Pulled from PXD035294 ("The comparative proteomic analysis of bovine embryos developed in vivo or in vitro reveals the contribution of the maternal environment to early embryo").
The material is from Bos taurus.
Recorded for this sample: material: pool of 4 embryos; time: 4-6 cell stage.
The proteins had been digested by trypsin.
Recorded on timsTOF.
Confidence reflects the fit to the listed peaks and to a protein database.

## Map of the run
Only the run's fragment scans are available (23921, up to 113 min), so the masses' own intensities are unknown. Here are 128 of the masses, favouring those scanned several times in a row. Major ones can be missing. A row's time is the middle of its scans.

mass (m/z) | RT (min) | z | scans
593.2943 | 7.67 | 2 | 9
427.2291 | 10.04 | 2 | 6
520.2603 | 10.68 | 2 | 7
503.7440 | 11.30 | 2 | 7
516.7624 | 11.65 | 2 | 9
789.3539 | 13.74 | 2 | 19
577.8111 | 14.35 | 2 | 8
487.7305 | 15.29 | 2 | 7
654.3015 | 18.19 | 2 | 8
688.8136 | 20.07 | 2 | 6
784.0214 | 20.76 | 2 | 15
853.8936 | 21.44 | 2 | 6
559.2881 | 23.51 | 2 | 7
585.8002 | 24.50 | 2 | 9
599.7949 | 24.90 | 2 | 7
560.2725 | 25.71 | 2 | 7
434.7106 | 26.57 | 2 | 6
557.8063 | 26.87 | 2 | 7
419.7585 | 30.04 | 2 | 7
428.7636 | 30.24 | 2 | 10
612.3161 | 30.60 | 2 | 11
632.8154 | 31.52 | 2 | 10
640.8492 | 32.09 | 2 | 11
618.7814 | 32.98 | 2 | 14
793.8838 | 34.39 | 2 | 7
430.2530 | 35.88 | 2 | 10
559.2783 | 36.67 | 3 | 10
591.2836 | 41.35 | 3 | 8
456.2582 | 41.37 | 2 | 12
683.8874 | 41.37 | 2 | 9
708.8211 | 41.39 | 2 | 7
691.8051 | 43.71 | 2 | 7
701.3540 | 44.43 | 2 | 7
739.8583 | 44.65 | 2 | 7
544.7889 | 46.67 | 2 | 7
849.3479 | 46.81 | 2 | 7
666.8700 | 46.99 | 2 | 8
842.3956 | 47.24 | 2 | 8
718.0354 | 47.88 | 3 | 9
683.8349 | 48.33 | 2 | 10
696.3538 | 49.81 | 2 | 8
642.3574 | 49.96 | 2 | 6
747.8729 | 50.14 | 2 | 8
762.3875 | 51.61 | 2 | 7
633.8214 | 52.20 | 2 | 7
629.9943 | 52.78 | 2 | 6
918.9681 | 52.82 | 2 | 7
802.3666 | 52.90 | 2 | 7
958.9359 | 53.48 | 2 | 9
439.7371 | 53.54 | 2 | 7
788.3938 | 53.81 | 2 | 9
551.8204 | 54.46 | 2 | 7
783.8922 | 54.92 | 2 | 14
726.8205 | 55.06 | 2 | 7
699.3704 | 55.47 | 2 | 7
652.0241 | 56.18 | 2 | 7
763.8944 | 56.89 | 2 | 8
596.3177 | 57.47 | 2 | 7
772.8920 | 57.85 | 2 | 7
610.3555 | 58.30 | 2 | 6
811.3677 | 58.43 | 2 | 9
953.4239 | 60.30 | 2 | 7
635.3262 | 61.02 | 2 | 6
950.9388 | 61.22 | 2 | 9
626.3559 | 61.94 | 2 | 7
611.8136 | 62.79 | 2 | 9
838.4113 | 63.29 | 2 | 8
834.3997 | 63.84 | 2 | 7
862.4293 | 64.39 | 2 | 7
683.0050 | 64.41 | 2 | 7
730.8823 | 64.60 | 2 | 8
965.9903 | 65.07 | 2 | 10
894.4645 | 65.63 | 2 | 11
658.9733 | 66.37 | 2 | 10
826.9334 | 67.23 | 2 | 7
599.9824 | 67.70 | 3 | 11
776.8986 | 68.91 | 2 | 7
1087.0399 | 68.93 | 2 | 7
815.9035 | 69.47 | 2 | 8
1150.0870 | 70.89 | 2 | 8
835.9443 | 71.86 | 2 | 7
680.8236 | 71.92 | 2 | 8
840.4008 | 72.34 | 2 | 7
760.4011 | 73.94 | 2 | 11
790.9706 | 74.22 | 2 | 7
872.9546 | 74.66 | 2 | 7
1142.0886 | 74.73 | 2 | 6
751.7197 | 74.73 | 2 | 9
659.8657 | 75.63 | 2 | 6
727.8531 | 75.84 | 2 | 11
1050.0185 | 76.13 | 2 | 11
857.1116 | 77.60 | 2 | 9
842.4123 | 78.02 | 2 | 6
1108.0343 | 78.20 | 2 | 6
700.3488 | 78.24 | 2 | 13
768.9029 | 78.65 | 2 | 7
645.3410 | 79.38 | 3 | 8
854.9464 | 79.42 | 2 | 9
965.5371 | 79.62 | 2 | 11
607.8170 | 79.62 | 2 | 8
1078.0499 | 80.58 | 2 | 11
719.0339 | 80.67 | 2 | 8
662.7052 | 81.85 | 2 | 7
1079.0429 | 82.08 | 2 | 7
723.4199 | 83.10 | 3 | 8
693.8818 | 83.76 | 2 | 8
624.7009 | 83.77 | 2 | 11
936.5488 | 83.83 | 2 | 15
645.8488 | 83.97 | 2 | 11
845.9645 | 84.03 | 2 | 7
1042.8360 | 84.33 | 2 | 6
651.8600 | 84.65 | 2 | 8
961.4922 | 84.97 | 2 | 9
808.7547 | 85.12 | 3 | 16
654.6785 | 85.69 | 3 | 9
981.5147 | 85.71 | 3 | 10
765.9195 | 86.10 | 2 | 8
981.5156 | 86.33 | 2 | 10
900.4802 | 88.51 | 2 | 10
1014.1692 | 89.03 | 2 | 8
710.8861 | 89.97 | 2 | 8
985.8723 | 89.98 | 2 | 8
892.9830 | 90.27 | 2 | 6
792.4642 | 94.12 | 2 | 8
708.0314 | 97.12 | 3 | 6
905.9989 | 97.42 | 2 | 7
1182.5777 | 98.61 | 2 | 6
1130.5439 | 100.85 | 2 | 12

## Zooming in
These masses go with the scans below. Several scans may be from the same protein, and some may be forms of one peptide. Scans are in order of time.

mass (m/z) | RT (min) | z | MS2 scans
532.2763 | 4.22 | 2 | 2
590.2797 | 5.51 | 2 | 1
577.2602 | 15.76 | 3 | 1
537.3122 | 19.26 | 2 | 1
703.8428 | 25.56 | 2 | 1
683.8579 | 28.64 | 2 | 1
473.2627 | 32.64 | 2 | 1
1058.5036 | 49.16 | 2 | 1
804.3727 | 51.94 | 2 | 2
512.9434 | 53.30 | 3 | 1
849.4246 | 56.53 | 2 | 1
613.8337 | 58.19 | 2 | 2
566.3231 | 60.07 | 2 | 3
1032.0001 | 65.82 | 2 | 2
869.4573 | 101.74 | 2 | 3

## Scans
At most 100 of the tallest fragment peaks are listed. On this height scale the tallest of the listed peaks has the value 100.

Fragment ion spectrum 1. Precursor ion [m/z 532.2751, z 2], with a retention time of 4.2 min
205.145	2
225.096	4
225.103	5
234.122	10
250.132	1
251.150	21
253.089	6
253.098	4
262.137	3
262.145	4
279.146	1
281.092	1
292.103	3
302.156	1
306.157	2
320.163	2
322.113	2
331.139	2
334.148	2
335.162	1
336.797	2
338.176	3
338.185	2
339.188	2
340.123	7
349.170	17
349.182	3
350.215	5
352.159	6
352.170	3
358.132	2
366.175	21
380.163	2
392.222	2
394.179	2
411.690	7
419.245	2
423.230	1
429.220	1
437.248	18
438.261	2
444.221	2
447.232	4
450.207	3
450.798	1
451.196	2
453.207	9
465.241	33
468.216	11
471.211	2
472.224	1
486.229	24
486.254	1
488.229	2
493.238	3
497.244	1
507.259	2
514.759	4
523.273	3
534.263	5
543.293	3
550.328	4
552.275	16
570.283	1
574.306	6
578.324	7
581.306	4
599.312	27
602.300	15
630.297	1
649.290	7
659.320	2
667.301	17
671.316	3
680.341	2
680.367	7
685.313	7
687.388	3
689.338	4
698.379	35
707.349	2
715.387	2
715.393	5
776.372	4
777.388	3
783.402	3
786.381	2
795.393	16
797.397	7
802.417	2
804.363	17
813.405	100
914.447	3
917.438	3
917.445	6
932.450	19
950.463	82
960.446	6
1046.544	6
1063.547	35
Candidates, best first:
  LHDVLHSDK [99%]
From: Cyclin-dependent kinase 5 (CDK5, Q02399)
Ions assigned: 225.096 is internal HS; 251.150 is b2; 262.137 is y2; 322.113 is internal HSD-H2O; 338.176 is a3; 340.123 is internal HSD; 349.170 is y3; 350.215 is internal VLH; 352.159 is internal HDV; 366.175 is b3; 437.248 is a4; 447.232 is b4-H2O; 453.207 is internal LHSD; 465.241 is b4; 468.216 is y4-H2O; 486.229 is y4; 523.273 is prec-H2O 2+; 550.328 is a5; 578.324 is b5; 581.306 is y5-H2O; 599.312 is y5; 680.367 is y6-H2O; 687.388 is a6; 698.379 is y6; 715.387 is b6; 795.393 is y7-H2O; 802.417 is b7; 813.405 is y7; 917.445 is b8; 932.450 is y8-H2O; 950.463 is y8; 1063.547 is prec

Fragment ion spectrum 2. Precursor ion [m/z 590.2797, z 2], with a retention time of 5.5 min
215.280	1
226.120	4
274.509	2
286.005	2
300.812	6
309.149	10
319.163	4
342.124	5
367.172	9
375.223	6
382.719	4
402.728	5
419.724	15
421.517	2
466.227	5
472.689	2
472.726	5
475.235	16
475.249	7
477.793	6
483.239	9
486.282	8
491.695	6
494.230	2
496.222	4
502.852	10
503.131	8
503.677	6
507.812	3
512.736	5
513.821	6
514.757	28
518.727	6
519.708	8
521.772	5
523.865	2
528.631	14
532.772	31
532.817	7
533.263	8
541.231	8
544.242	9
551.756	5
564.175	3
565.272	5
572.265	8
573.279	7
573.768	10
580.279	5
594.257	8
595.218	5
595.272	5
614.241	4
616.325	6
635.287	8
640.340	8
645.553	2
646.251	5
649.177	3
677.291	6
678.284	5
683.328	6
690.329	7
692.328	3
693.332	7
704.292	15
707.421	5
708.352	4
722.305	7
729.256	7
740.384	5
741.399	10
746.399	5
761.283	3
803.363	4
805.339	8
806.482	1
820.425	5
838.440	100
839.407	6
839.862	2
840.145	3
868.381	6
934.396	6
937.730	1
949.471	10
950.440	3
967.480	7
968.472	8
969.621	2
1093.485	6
Candidates, best first:
  DPEPTHQEVK [99%]
From: WASH complex subunit 2A (WASHC2A, F1MTG3)
Ions assigned: 342.124 is b3; 367.172 is internal THQ; 375.223 is y3; 419.724 is y7 2+; 475.235 is y8-H2O 2+; 532.772 is y9 2+; 640.340 is y5; 677.291 is b6; 741.399 is y6; 805.339 is b7; 820.425 is y7-H2O; 838.440 is y7; 934.396 is b8; 949.471 is y8-H2O; 967.480 is y8

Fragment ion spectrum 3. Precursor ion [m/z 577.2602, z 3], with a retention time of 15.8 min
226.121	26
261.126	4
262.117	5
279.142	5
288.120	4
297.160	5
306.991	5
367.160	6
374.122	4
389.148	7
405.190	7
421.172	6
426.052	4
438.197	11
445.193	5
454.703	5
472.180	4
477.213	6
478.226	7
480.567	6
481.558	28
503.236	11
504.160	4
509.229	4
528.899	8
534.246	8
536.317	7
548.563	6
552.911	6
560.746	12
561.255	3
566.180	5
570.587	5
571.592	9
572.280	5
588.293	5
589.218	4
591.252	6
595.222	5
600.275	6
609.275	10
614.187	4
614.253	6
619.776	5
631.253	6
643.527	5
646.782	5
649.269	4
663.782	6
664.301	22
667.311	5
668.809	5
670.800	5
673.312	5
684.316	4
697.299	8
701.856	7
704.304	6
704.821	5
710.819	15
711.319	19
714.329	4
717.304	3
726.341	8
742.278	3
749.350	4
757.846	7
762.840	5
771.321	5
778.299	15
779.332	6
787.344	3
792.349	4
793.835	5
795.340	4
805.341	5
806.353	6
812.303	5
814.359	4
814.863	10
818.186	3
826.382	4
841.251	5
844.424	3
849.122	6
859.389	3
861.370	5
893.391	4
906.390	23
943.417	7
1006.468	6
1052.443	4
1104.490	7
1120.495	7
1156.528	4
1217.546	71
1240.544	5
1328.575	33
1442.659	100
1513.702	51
Candidates, best first:
  TDAPQPDVKEDEEEK [99%]
From: Calnexin (CANX, A7Z066)
Ions assigned: 288.120 is b3; 367.160 is b4-H2O; 405.190 is y3; 438.197 is internal PQPD; 445.193 is y7-NH3 2+; 481.558 is y12 3+; 503.236 is y8 2+; 534.246 is y4; 560.746 is y9 2+; 571.592 is prec-NH3 3+; 600.275 is y10-H2O 2+; 609.275 is y10 2+; 631.253 is y5-H2O; 649.269 is y5; 664.301 is y11-H2O 2+; 673.312 is y11 2+; 684.316 is internal PDVKED; 778.299 is y6; 792.349 is b14 2+; 806.353 is b8-H2O; 814.863 is y14 2+; 906.390 is y7; 1120.495 is y9; 1217.546 is y10; 1328.575 is y11-NH3; 1442.659 is y12; 1513.702 is y13

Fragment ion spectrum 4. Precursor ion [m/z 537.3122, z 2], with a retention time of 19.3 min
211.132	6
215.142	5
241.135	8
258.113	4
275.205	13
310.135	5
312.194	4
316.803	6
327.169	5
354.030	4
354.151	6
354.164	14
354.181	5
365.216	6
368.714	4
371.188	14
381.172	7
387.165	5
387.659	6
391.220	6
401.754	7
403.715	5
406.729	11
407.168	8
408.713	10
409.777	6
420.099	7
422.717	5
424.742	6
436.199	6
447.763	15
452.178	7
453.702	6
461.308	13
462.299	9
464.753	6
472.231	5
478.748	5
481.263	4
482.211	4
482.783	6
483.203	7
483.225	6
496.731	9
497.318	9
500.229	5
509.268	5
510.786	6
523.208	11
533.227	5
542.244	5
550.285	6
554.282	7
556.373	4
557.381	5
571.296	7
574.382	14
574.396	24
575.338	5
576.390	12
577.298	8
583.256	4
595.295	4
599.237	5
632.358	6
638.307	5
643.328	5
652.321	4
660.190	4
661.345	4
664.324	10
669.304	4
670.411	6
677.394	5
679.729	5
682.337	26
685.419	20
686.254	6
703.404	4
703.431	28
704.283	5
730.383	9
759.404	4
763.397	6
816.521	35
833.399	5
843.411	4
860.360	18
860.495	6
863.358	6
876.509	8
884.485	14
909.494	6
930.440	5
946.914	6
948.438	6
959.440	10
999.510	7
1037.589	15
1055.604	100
Candidates, best first:
  QELELSVKK [99%]
From: UTP--glucose-1-phosphate uridylyltransferase (UGP2, Q07130)
Ions assigned: 258.113 is b2; 275.205 is y2; 354.164 is b3-NH3; 371.188 is b3; 461.308 is y4; 483.203 is b4-NH3; 500.229 is b4; 556.373 is y5-H2O; 574.396 is y5; 682.337 is b6-H2O; 685.419 is y6-H2O; 703.431 is y6; 816.521 is y7; 909.494 is b8-H2O

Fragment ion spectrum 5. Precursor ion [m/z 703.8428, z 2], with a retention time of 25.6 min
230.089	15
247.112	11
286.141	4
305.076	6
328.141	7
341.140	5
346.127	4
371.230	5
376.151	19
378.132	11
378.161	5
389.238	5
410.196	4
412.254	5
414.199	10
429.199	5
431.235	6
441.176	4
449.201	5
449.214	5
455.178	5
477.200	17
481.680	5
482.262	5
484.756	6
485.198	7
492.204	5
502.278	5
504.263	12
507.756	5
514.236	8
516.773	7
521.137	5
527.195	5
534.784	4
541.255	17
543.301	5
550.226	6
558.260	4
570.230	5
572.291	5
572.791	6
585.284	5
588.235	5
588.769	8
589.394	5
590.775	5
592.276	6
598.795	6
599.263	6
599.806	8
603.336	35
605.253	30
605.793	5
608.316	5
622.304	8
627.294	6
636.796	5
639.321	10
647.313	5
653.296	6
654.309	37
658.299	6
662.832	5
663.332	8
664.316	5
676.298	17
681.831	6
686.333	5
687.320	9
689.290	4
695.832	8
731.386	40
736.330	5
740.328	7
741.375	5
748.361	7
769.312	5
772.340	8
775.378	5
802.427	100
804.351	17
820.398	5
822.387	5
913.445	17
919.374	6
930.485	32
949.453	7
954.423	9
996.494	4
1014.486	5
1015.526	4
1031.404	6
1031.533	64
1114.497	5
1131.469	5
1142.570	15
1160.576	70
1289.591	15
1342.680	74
Candidates, best first:
  VM[+15.9949]ETQAQVDELK [99%]
From: Vesicle-associated membrane protein 7 (VAMP7, Q17QI5)
Ions assigned: 247.112 is b2; 371.230 is y3-H2O; 376.151 is b3; 378.132 is internal M[+15.9949]ET; 389.238 is y3; 414.199 is internal AQVD; 477.200 is b4; 504.263 is y4; 507.756 is y9-NH3 2+; 588.235 is b5-NH3; 603.336 is y5; 605.253 is b5; 654.309 is y11 2+; 676.298 is b6; 731.386 is y6; 802.427 is y7; 804.351 is b7; 930.485 is y8; 1031.533 is y9; 1142.570 is y10-H2O; 1160.576 is y10; 1289.591 is y11-H2O

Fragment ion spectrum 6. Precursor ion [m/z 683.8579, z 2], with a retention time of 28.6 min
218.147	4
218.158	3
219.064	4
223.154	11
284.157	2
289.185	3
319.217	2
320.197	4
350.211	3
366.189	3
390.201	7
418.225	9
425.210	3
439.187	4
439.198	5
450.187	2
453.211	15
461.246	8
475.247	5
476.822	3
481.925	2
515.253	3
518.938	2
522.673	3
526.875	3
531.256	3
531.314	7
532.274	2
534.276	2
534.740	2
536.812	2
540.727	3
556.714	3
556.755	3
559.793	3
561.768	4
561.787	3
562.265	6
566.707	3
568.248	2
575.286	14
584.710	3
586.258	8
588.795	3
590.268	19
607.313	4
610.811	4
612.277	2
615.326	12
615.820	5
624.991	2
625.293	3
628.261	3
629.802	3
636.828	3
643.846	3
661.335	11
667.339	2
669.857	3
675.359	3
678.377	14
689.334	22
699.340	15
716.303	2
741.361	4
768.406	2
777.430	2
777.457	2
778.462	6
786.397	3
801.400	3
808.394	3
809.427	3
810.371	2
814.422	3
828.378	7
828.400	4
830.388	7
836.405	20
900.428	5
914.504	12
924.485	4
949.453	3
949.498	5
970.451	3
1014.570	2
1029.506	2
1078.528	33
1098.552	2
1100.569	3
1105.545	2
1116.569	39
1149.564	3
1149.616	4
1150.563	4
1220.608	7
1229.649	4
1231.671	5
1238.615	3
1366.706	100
Candidates, best first:
  HISDHVFLEAAK [99%]
From: Malic enzyme (ME2, A0A3Q1MWG7)
Ions assigned: 218.147 is y2; 223.154 is a2; 289.185 is y3; 390.201 is internal FLE; 418.225 is y4; 425.210 is a4; 453.211 is b4; 475.247 is b8 2+; 531.314 is y5; 575.286 is b10 2+; 590.268 is b5; 610.811 is b11 2+; 615.326 is y11 2+; 661.335 is a6; 675.359 is prec-NH3 2+; 678.377 is y6; 689.334 is b6; 777.457 is y7; 836.405 is b7; 914.504 is y8; 949.498 is b8; 1078.528 is b9; 1098.552 is y10-H2O; 1116.569 is y10; 1149.564 is b10; 1220.608 is b11; 1229.649 is y11; 1366.706 is prec

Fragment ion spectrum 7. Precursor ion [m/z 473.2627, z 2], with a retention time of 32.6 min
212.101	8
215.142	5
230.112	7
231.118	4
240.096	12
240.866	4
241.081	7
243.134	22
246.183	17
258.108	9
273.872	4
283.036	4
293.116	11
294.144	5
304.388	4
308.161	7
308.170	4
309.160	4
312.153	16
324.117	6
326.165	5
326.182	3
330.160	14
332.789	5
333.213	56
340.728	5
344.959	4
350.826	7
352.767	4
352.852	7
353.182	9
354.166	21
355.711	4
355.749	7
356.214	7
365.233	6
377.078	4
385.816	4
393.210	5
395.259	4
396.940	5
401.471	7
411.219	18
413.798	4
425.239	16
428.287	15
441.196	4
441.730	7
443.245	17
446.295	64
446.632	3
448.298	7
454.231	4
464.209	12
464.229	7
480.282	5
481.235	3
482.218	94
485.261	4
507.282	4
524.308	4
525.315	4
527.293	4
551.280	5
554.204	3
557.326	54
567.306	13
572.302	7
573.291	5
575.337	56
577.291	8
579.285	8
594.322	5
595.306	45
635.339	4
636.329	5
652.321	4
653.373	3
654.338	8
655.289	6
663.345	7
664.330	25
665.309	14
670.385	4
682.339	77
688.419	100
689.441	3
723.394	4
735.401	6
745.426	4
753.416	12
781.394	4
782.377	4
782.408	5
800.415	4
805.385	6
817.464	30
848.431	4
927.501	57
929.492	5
Relative to scan 4, the neutral mass is about 128.10 Da lighter. Recurring here: that scan's b2. Moved by the same mass: that scan's y4 to 333.213 (y3 here), y5 to 446.295 (y4 here), y6 to 575.337 (y5 here), y7 to 688.419 (y6 here).
Candidates, best first:
  QELELSVK [99%]
From: UTP--glucose-1-phosphate uridylyltransferase (UGP2, Q07130)
Ions assigned: 230.112 is a2; 240.096 is b2-H2O; 241.081 is b2-NH3; 243.134 is internal EL; 246.183 is y2; 258.108 is b2; 333.213 is y3; 353.182 is b3-H2O; 354.166 is b3-NH3; 356.214 is internal LEL; 428.287 is y4-H2O; 446.295 is y4; 482.218 is b4-H2O; 485.261 is internal ELEL; 557.326 is y5-H2O; 575.337 is y5; 595.306 is b5-H2O; 682.339 is b6-H2O; 688.419 is y6; 817.464 is y7

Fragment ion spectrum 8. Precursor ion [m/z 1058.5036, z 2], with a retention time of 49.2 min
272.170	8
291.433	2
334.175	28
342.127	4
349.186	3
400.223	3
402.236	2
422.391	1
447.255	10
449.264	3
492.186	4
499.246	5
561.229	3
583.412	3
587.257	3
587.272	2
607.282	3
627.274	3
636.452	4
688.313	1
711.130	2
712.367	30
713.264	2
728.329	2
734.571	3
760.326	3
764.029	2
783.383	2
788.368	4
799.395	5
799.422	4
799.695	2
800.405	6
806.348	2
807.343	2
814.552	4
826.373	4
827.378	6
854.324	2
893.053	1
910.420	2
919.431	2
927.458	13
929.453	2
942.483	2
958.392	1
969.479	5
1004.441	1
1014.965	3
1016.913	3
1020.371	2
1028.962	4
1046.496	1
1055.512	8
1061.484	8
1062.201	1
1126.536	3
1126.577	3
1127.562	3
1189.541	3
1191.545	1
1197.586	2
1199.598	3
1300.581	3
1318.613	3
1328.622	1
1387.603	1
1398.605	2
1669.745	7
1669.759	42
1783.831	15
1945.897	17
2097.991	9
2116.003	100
Candidates, best first:
  VAYIPDEMAAQQSPSQQPR [99%]
From: Insulin like growth factor 2 mRNA binding protein 3 (IGF2BP3, A0AAA9S0Y0)
Ions assigned: 272.170 is y2; 334.175 is b3; 342.127 is internal PDE; 400.223 is y3; 447.255 is b4; 712.367 is y6; 788.368 is b7; 799.395 is y7; 826.373 is y15-H2O 2+; 910.420 is y8-NH3; 919.431 is b8; 927.458 is y8; 1055.512 is y9; 1061.484 is b10; 1126.536 is y10; 1189.541 is b11; 1197.586 is y11; 1300.581 is b12-NH3; 1328.622 is y12; 1387.603 is b13-NH3; 1669.759 is y15; 1945.897 is y17; 2116.003 is prec

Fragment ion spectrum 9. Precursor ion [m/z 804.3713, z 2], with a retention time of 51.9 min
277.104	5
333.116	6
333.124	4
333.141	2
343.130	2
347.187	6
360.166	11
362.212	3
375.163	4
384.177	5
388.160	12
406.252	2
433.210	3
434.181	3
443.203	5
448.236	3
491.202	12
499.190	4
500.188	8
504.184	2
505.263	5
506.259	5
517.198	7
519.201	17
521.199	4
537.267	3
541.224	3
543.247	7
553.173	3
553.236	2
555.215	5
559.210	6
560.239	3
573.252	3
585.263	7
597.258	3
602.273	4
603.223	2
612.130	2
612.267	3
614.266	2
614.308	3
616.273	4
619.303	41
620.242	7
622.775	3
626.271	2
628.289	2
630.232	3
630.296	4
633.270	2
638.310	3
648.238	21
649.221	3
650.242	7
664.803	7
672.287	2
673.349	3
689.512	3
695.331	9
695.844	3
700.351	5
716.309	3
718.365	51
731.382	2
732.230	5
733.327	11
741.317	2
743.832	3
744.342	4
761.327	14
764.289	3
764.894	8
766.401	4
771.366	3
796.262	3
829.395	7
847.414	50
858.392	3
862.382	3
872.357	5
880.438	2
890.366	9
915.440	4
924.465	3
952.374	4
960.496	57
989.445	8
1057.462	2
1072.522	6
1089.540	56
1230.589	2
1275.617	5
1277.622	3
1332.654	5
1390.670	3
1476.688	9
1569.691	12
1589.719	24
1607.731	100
Candidates, best first:
  MSGGWELEVNGTEAK [99%]
From: Complement component 1 Q subcomponent-binding protein, mitochondrial (C1QBP, Q3T0B6)
Ions assigned: 333.124 is b4; 347.187 is y3; 388.160 is internal SGGW; 448.236 is y4; 491.202 is a5; 505.263 is y5; 519.201 is b5; 602.273 is y6-NH3; 619.303 is y6; 630.232 is b6-H2O; 638.310 is y11 2+; 648.238 is b6; 695.331 is y13 2+; 700.351 is y7-H2O; 718.365 is y7; 733.327 is a7; 761.327 is b7; 829.395 is y8-H2O; 847.414 is y8; 872.357 is b8-H2O; 890.366 is b8; 960.496 is y9; 989.445 is b9; 1072.522 is y10-NH3; 1089.540 is y10; 1275.617 is y11; 1332.654 is y12; 1476.688 is y14; 1607.731 is prec

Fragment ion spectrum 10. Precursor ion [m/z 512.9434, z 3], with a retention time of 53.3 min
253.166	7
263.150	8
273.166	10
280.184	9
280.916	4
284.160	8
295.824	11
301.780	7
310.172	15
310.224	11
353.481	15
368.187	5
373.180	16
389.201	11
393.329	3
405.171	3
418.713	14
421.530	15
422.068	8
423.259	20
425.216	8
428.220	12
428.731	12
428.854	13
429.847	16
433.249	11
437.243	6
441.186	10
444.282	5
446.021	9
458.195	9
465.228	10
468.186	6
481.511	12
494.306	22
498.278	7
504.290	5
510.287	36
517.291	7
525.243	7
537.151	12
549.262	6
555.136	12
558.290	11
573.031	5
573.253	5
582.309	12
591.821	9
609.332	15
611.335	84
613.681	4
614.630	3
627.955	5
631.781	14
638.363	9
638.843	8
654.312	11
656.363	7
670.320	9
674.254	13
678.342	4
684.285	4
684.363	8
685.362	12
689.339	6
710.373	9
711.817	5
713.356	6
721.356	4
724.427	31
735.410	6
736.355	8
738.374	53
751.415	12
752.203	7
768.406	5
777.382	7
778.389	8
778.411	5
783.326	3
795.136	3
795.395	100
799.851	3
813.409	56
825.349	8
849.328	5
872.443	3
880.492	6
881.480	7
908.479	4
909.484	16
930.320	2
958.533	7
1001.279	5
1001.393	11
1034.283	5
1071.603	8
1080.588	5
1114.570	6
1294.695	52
Candidates, best first:
  ELIRDEGITSLYK [99%]
From: Mitochondrial carnitine/acylcarnitine carrier protein (SLC25A20, Q3SZA4)
Ions assigned: 310.172 is y2; 423.259 is y3; 458.195 is internal RDEG; 494.306 is b4-H2O; 510.287 is y4; 582.309 is y10-H2O 2+; 609.332 is b5-H2O; 611.335 is y5; 638.843 is y11-H2O 2+; 724.427 is y6; 738.374 is b6-H2O; 795.395 is b7-H2O; 813.409 is b7; 908.479 is b8-H2O; 1114.570 is b10; 1294.695 is y11

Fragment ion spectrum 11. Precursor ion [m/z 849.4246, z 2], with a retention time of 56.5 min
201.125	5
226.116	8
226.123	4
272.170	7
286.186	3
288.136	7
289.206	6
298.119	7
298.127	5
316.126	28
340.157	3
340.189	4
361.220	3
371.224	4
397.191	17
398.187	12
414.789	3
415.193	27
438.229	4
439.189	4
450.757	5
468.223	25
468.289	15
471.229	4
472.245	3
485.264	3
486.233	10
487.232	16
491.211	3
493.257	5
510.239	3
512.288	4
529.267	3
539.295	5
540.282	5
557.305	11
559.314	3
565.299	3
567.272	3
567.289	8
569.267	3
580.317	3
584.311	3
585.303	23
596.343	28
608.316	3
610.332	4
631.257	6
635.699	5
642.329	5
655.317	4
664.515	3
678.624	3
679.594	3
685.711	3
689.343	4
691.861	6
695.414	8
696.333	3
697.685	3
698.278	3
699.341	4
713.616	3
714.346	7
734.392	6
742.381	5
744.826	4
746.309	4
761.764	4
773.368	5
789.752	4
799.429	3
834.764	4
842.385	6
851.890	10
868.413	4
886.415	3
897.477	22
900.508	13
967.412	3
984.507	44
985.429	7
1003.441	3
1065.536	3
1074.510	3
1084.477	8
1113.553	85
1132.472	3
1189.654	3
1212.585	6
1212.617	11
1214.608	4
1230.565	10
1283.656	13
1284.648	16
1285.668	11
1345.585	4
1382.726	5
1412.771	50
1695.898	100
Candidates, best first:
  EWVAVESDSVQPVPR [99%]
From: Carnosine dipeptidase 1 (CNDP1, F1MWP9)
Ions assigned: 226.116 is internal QP; 272.170 is y2; 288.136 is a2; 298.119 is b2-H2O; 316.126 is b2; 397.191 is b3-H2O; 415.193 is b3; 468.223 is b4-H2O; 468.289 is y4; 486.233 is b4; 557.305 is a5; 567.289 is b5-H2O; 585.303 is b5; 596.343 is y5; 642.329 is y12 2+; 691.861 is y13 2+; 695.414 is y6; 696.333 is b6-H2O; 714.346 is b6; 897.477 is y8; 984.507 is y9; 985.429 is b9-H2O; 1003.441 is b9; 1084.477 is b10-H2O; 1113.553 is y10; 1212.617 is y11; 1230.565 is b11; 1283.656 is y12; 1382.726 is y13

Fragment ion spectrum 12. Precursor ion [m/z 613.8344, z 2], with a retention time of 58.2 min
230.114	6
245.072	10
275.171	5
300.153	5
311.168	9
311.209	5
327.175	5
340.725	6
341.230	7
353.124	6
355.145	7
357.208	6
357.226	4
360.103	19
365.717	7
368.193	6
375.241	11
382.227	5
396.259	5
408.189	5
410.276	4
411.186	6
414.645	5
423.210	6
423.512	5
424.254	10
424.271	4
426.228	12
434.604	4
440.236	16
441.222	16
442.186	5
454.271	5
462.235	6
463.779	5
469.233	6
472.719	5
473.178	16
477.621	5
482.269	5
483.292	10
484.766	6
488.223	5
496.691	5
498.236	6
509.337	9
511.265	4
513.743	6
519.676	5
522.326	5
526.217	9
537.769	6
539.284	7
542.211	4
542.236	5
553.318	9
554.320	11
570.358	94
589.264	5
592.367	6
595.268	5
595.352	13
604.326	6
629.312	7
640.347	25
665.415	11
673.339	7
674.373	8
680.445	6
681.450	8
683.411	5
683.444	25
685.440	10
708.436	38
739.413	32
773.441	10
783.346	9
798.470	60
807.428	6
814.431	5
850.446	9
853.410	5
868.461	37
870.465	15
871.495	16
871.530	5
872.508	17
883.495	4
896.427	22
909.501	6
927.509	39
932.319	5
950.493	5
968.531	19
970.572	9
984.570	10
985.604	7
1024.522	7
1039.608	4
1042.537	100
Candidates, best first:
  ALDEDLPVNIK [99%]
From: Carnosine dipeptidase 1 (CNDP1, F1MWP9)
Ions assigned: 300.153 is b3; 311.168 is internal PVN; 357.208 is y3-NH3; 360.103 is internal DED; 411.186 is b4-H2O; 424.254 is internal LPVN; 526.217 is b5-H2O; 570.358 is y5; 683.444 is y6; 798.470 is y7; 909.501 is y8-H2O; 927.509 is y8; 1024.522 is y9-H2O; 1042.537 is y9

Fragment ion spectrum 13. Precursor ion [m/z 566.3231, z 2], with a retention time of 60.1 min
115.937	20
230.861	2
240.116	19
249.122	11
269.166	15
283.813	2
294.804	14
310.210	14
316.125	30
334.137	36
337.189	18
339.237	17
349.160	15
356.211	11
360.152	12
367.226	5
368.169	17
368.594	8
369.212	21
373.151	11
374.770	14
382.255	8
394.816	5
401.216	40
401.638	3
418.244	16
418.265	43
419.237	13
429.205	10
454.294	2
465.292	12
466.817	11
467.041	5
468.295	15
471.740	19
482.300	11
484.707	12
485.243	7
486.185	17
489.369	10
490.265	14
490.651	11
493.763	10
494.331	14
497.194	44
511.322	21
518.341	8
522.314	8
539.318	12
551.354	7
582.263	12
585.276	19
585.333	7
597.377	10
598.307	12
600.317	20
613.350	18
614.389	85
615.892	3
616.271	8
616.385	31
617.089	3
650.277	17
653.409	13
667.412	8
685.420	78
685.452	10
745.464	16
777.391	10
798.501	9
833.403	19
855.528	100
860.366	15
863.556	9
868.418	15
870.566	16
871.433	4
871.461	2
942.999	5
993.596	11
Candidates, best first:
  EFGIAPVITGK [99%]
From: [F-actin]-monooxygenase MICAL2 (MICAL2, F1MF74)
Ions assigned: 249.122 is a2; 310.210 is internal PVI; 316.125 is b3-H2O; 334.137 is b3; 418.265 is y4; 429.205 is b4-H2O; 614.389 is y6; 667.412 is y7-H2O; 685.420 is y7; 798.501 is y8; 855.528 is y9

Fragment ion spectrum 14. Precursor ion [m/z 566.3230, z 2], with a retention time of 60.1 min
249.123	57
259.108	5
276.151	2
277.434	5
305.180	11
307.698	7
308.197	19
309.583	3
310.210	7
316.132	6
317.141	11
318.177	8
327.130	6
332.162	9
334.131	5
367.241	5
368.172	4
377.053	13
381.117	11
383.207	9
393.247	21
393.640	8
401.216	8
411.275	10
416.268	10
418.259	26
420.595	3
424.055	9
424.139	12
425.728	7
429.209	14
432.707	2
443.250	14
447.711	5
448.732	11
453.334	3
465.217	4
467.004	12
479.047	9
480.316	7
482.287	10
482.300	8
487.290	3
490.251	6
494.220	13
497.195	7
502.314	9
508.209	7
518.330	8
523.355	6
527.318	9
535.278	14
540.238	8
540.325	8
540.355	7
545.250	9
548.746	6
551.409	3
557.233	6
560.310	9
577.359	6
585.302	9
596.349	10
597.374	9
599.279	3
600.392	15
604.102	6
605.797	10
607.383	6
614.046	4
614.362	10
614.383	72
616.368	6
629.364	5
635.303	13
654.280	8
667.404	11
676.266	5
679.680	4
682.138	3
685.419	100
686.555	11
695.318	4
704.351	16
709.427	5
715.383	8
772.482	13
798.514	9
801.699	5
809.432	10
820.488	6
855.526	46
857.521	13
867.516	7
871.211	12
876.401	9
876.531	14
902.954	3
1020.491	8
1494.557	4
Same precursor as scan 13 and at about the same time. The peaks in common include scan 13's y4, y6, y7, y8 and y9.
Candidates, best first:
  EFGIAPVITGK [99%]
From: [F-actin]-monooxygenase MICAL2 (MICAL2, F1MF74)
Ions assigned: 249.123 is a2; 259.108 is b2-H2O; 305.180 is y3; 307.698 is y6 2+; 310.210 is internal PVI; 316.132 is b3-H2O; 318.177 is internal FGI; 418.259 is y4; 429.209 is b4-H2O; 614.383 is y6; 667.404 is y7-H2O; 685.419 is y7; 798.514 is y8; 855.526 is y9

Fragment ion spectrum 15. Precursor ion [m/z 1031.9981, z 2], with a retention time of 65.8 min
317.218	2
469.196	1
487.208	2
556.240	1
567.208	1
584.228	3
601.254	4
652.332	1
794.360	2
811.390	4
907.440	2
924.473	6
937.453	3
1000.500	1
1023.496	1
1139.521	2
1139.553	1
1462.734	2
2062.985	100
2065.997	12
Candidates, best first:
  VGDSQNPLLSDGDLSTM[+15.9949]IGK [90%]
From: Transcription initiation factor IIB (GTF2B, Q2KIN8)
Ions assigned: 317.218 is y3; 469.196 is b5-H2O; 487.208 is b5; 584.228 is b6-NH3; 601.254 is b6; 652.332 is y6; 794.360 is b8-NH3; 811.390 is b8; 907.440 is b9-NH3; 924.473 is b9; 937.453 is y9; 1023.496 is prec-NH3 2+; 1139.521 is y11; 1462.734 is y14; 2062.985 is prec

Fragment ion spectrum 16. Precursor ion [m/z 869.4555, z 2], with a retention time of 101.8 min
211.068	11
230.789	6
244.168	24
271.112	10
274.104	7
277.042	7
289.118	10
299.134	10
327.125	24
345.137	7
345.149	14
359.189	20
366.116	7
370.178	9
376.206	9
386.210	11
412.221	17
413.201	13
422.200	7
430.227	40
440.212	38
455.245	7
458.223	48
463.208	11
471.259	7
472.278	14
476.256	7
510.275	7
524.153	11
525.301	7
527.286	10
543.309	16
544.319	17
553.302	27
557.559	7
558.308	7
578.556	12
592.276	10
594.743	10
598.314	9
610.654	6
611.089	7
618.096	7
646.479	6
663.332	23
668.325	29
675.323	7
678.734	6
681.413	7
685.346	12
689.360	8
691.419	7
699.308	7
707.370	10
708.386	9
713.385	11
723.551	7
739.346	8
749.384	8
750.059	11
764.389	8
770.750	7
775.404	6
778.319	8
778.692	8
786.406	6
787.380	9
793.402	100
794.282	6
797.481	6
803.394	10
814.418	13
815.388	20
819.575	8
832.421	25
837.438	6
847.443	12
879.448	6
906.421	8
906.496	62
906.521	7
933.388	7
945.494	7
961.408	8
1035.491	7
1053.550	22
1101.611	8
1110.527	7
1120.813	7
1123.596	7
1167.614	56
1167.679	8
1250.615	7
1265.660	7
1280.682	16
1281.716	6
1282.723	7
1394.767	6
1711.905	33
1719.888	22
Candidates, best first:
  AGTDLLNFLSSFIDPK [99%]
From: Apolipoprotein A-II (APOA2, P81644)
Ions assigned: 244.168 is y2; 274.104 is internal GTD; 327.125 is b4-H2O; 345.137 is b4; 359.189 is y3; 430.227 is a5; 440.212 is b5-H2O; 455.245 is y4-NH3; 458.223 is b5; 472.278 is y4; 527.286 is y9 2+; 553.302 is b6-H2O; 668.325 is b7-NH3; 685.346 is b7; 689.360 is y6-NH3; 775.404 is y7-H2O; 793.402 is y7; 814.418 is b8-H2O; 815.388 is b8-NH3; 832.421 is b8; 906.496 is y8; 945.494 is b9; 1053.550 is y9; 1167.614 is y10; 1280.682 is y11

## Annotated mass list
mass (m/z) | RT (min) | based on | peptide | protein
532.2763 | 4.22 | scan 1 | LHDVLHSDK | CDK5
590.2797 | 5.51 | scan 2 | DPEPTHQEVK | WASHC2A
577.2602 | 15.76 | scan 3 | TDAPQPDVKEDEEEK | CANX
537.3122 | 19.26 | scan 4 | QELELSVKK | UGP2
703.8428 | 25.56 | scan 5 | VM[+15.9949]ETQAQVDELK | VAMP7
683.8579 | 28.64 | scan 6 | HISDHVFLEAAK | ME2
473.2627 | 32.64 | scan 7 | QELELSVK | UGP2
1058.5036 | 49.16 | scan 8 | VAYIPDEMAAQQSPSQQPR | IGF2BP3
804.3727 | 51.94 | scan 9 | MSGGWELEVNGTEAK | C1QBP
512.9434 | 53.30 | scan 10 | ELIRDEGITSLYK | SLC25A20
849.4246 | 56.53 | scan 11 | EWVAVESDSVQPVPR | CNDP1
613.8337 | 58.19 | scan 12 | ALDEDLPVNIK | CNDP1
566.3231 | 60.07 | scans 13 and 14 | EFGIAPVITGK | MICAL2
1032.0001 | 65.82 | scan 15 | VGDSQNPLLSDGDLSTM[+15.9949]IGK | GTF2B
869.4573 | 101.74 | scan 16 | AGTDLLNFLSSFIDPK | APOA2

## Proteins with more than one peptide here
- Scans 4 and 7: 2 peptides of UTP--glucose-1-phosphate uridylyltransferase (UGP2, Q07130). These scans cover residues 26-34 of its 508 residues.
- Scans 11 and 12: 2 peptides of Carnosine dipeptidase 1 (CNDP1, F1MWP9). These scans cover residues 55-69 and 182-192 of its 510 residues.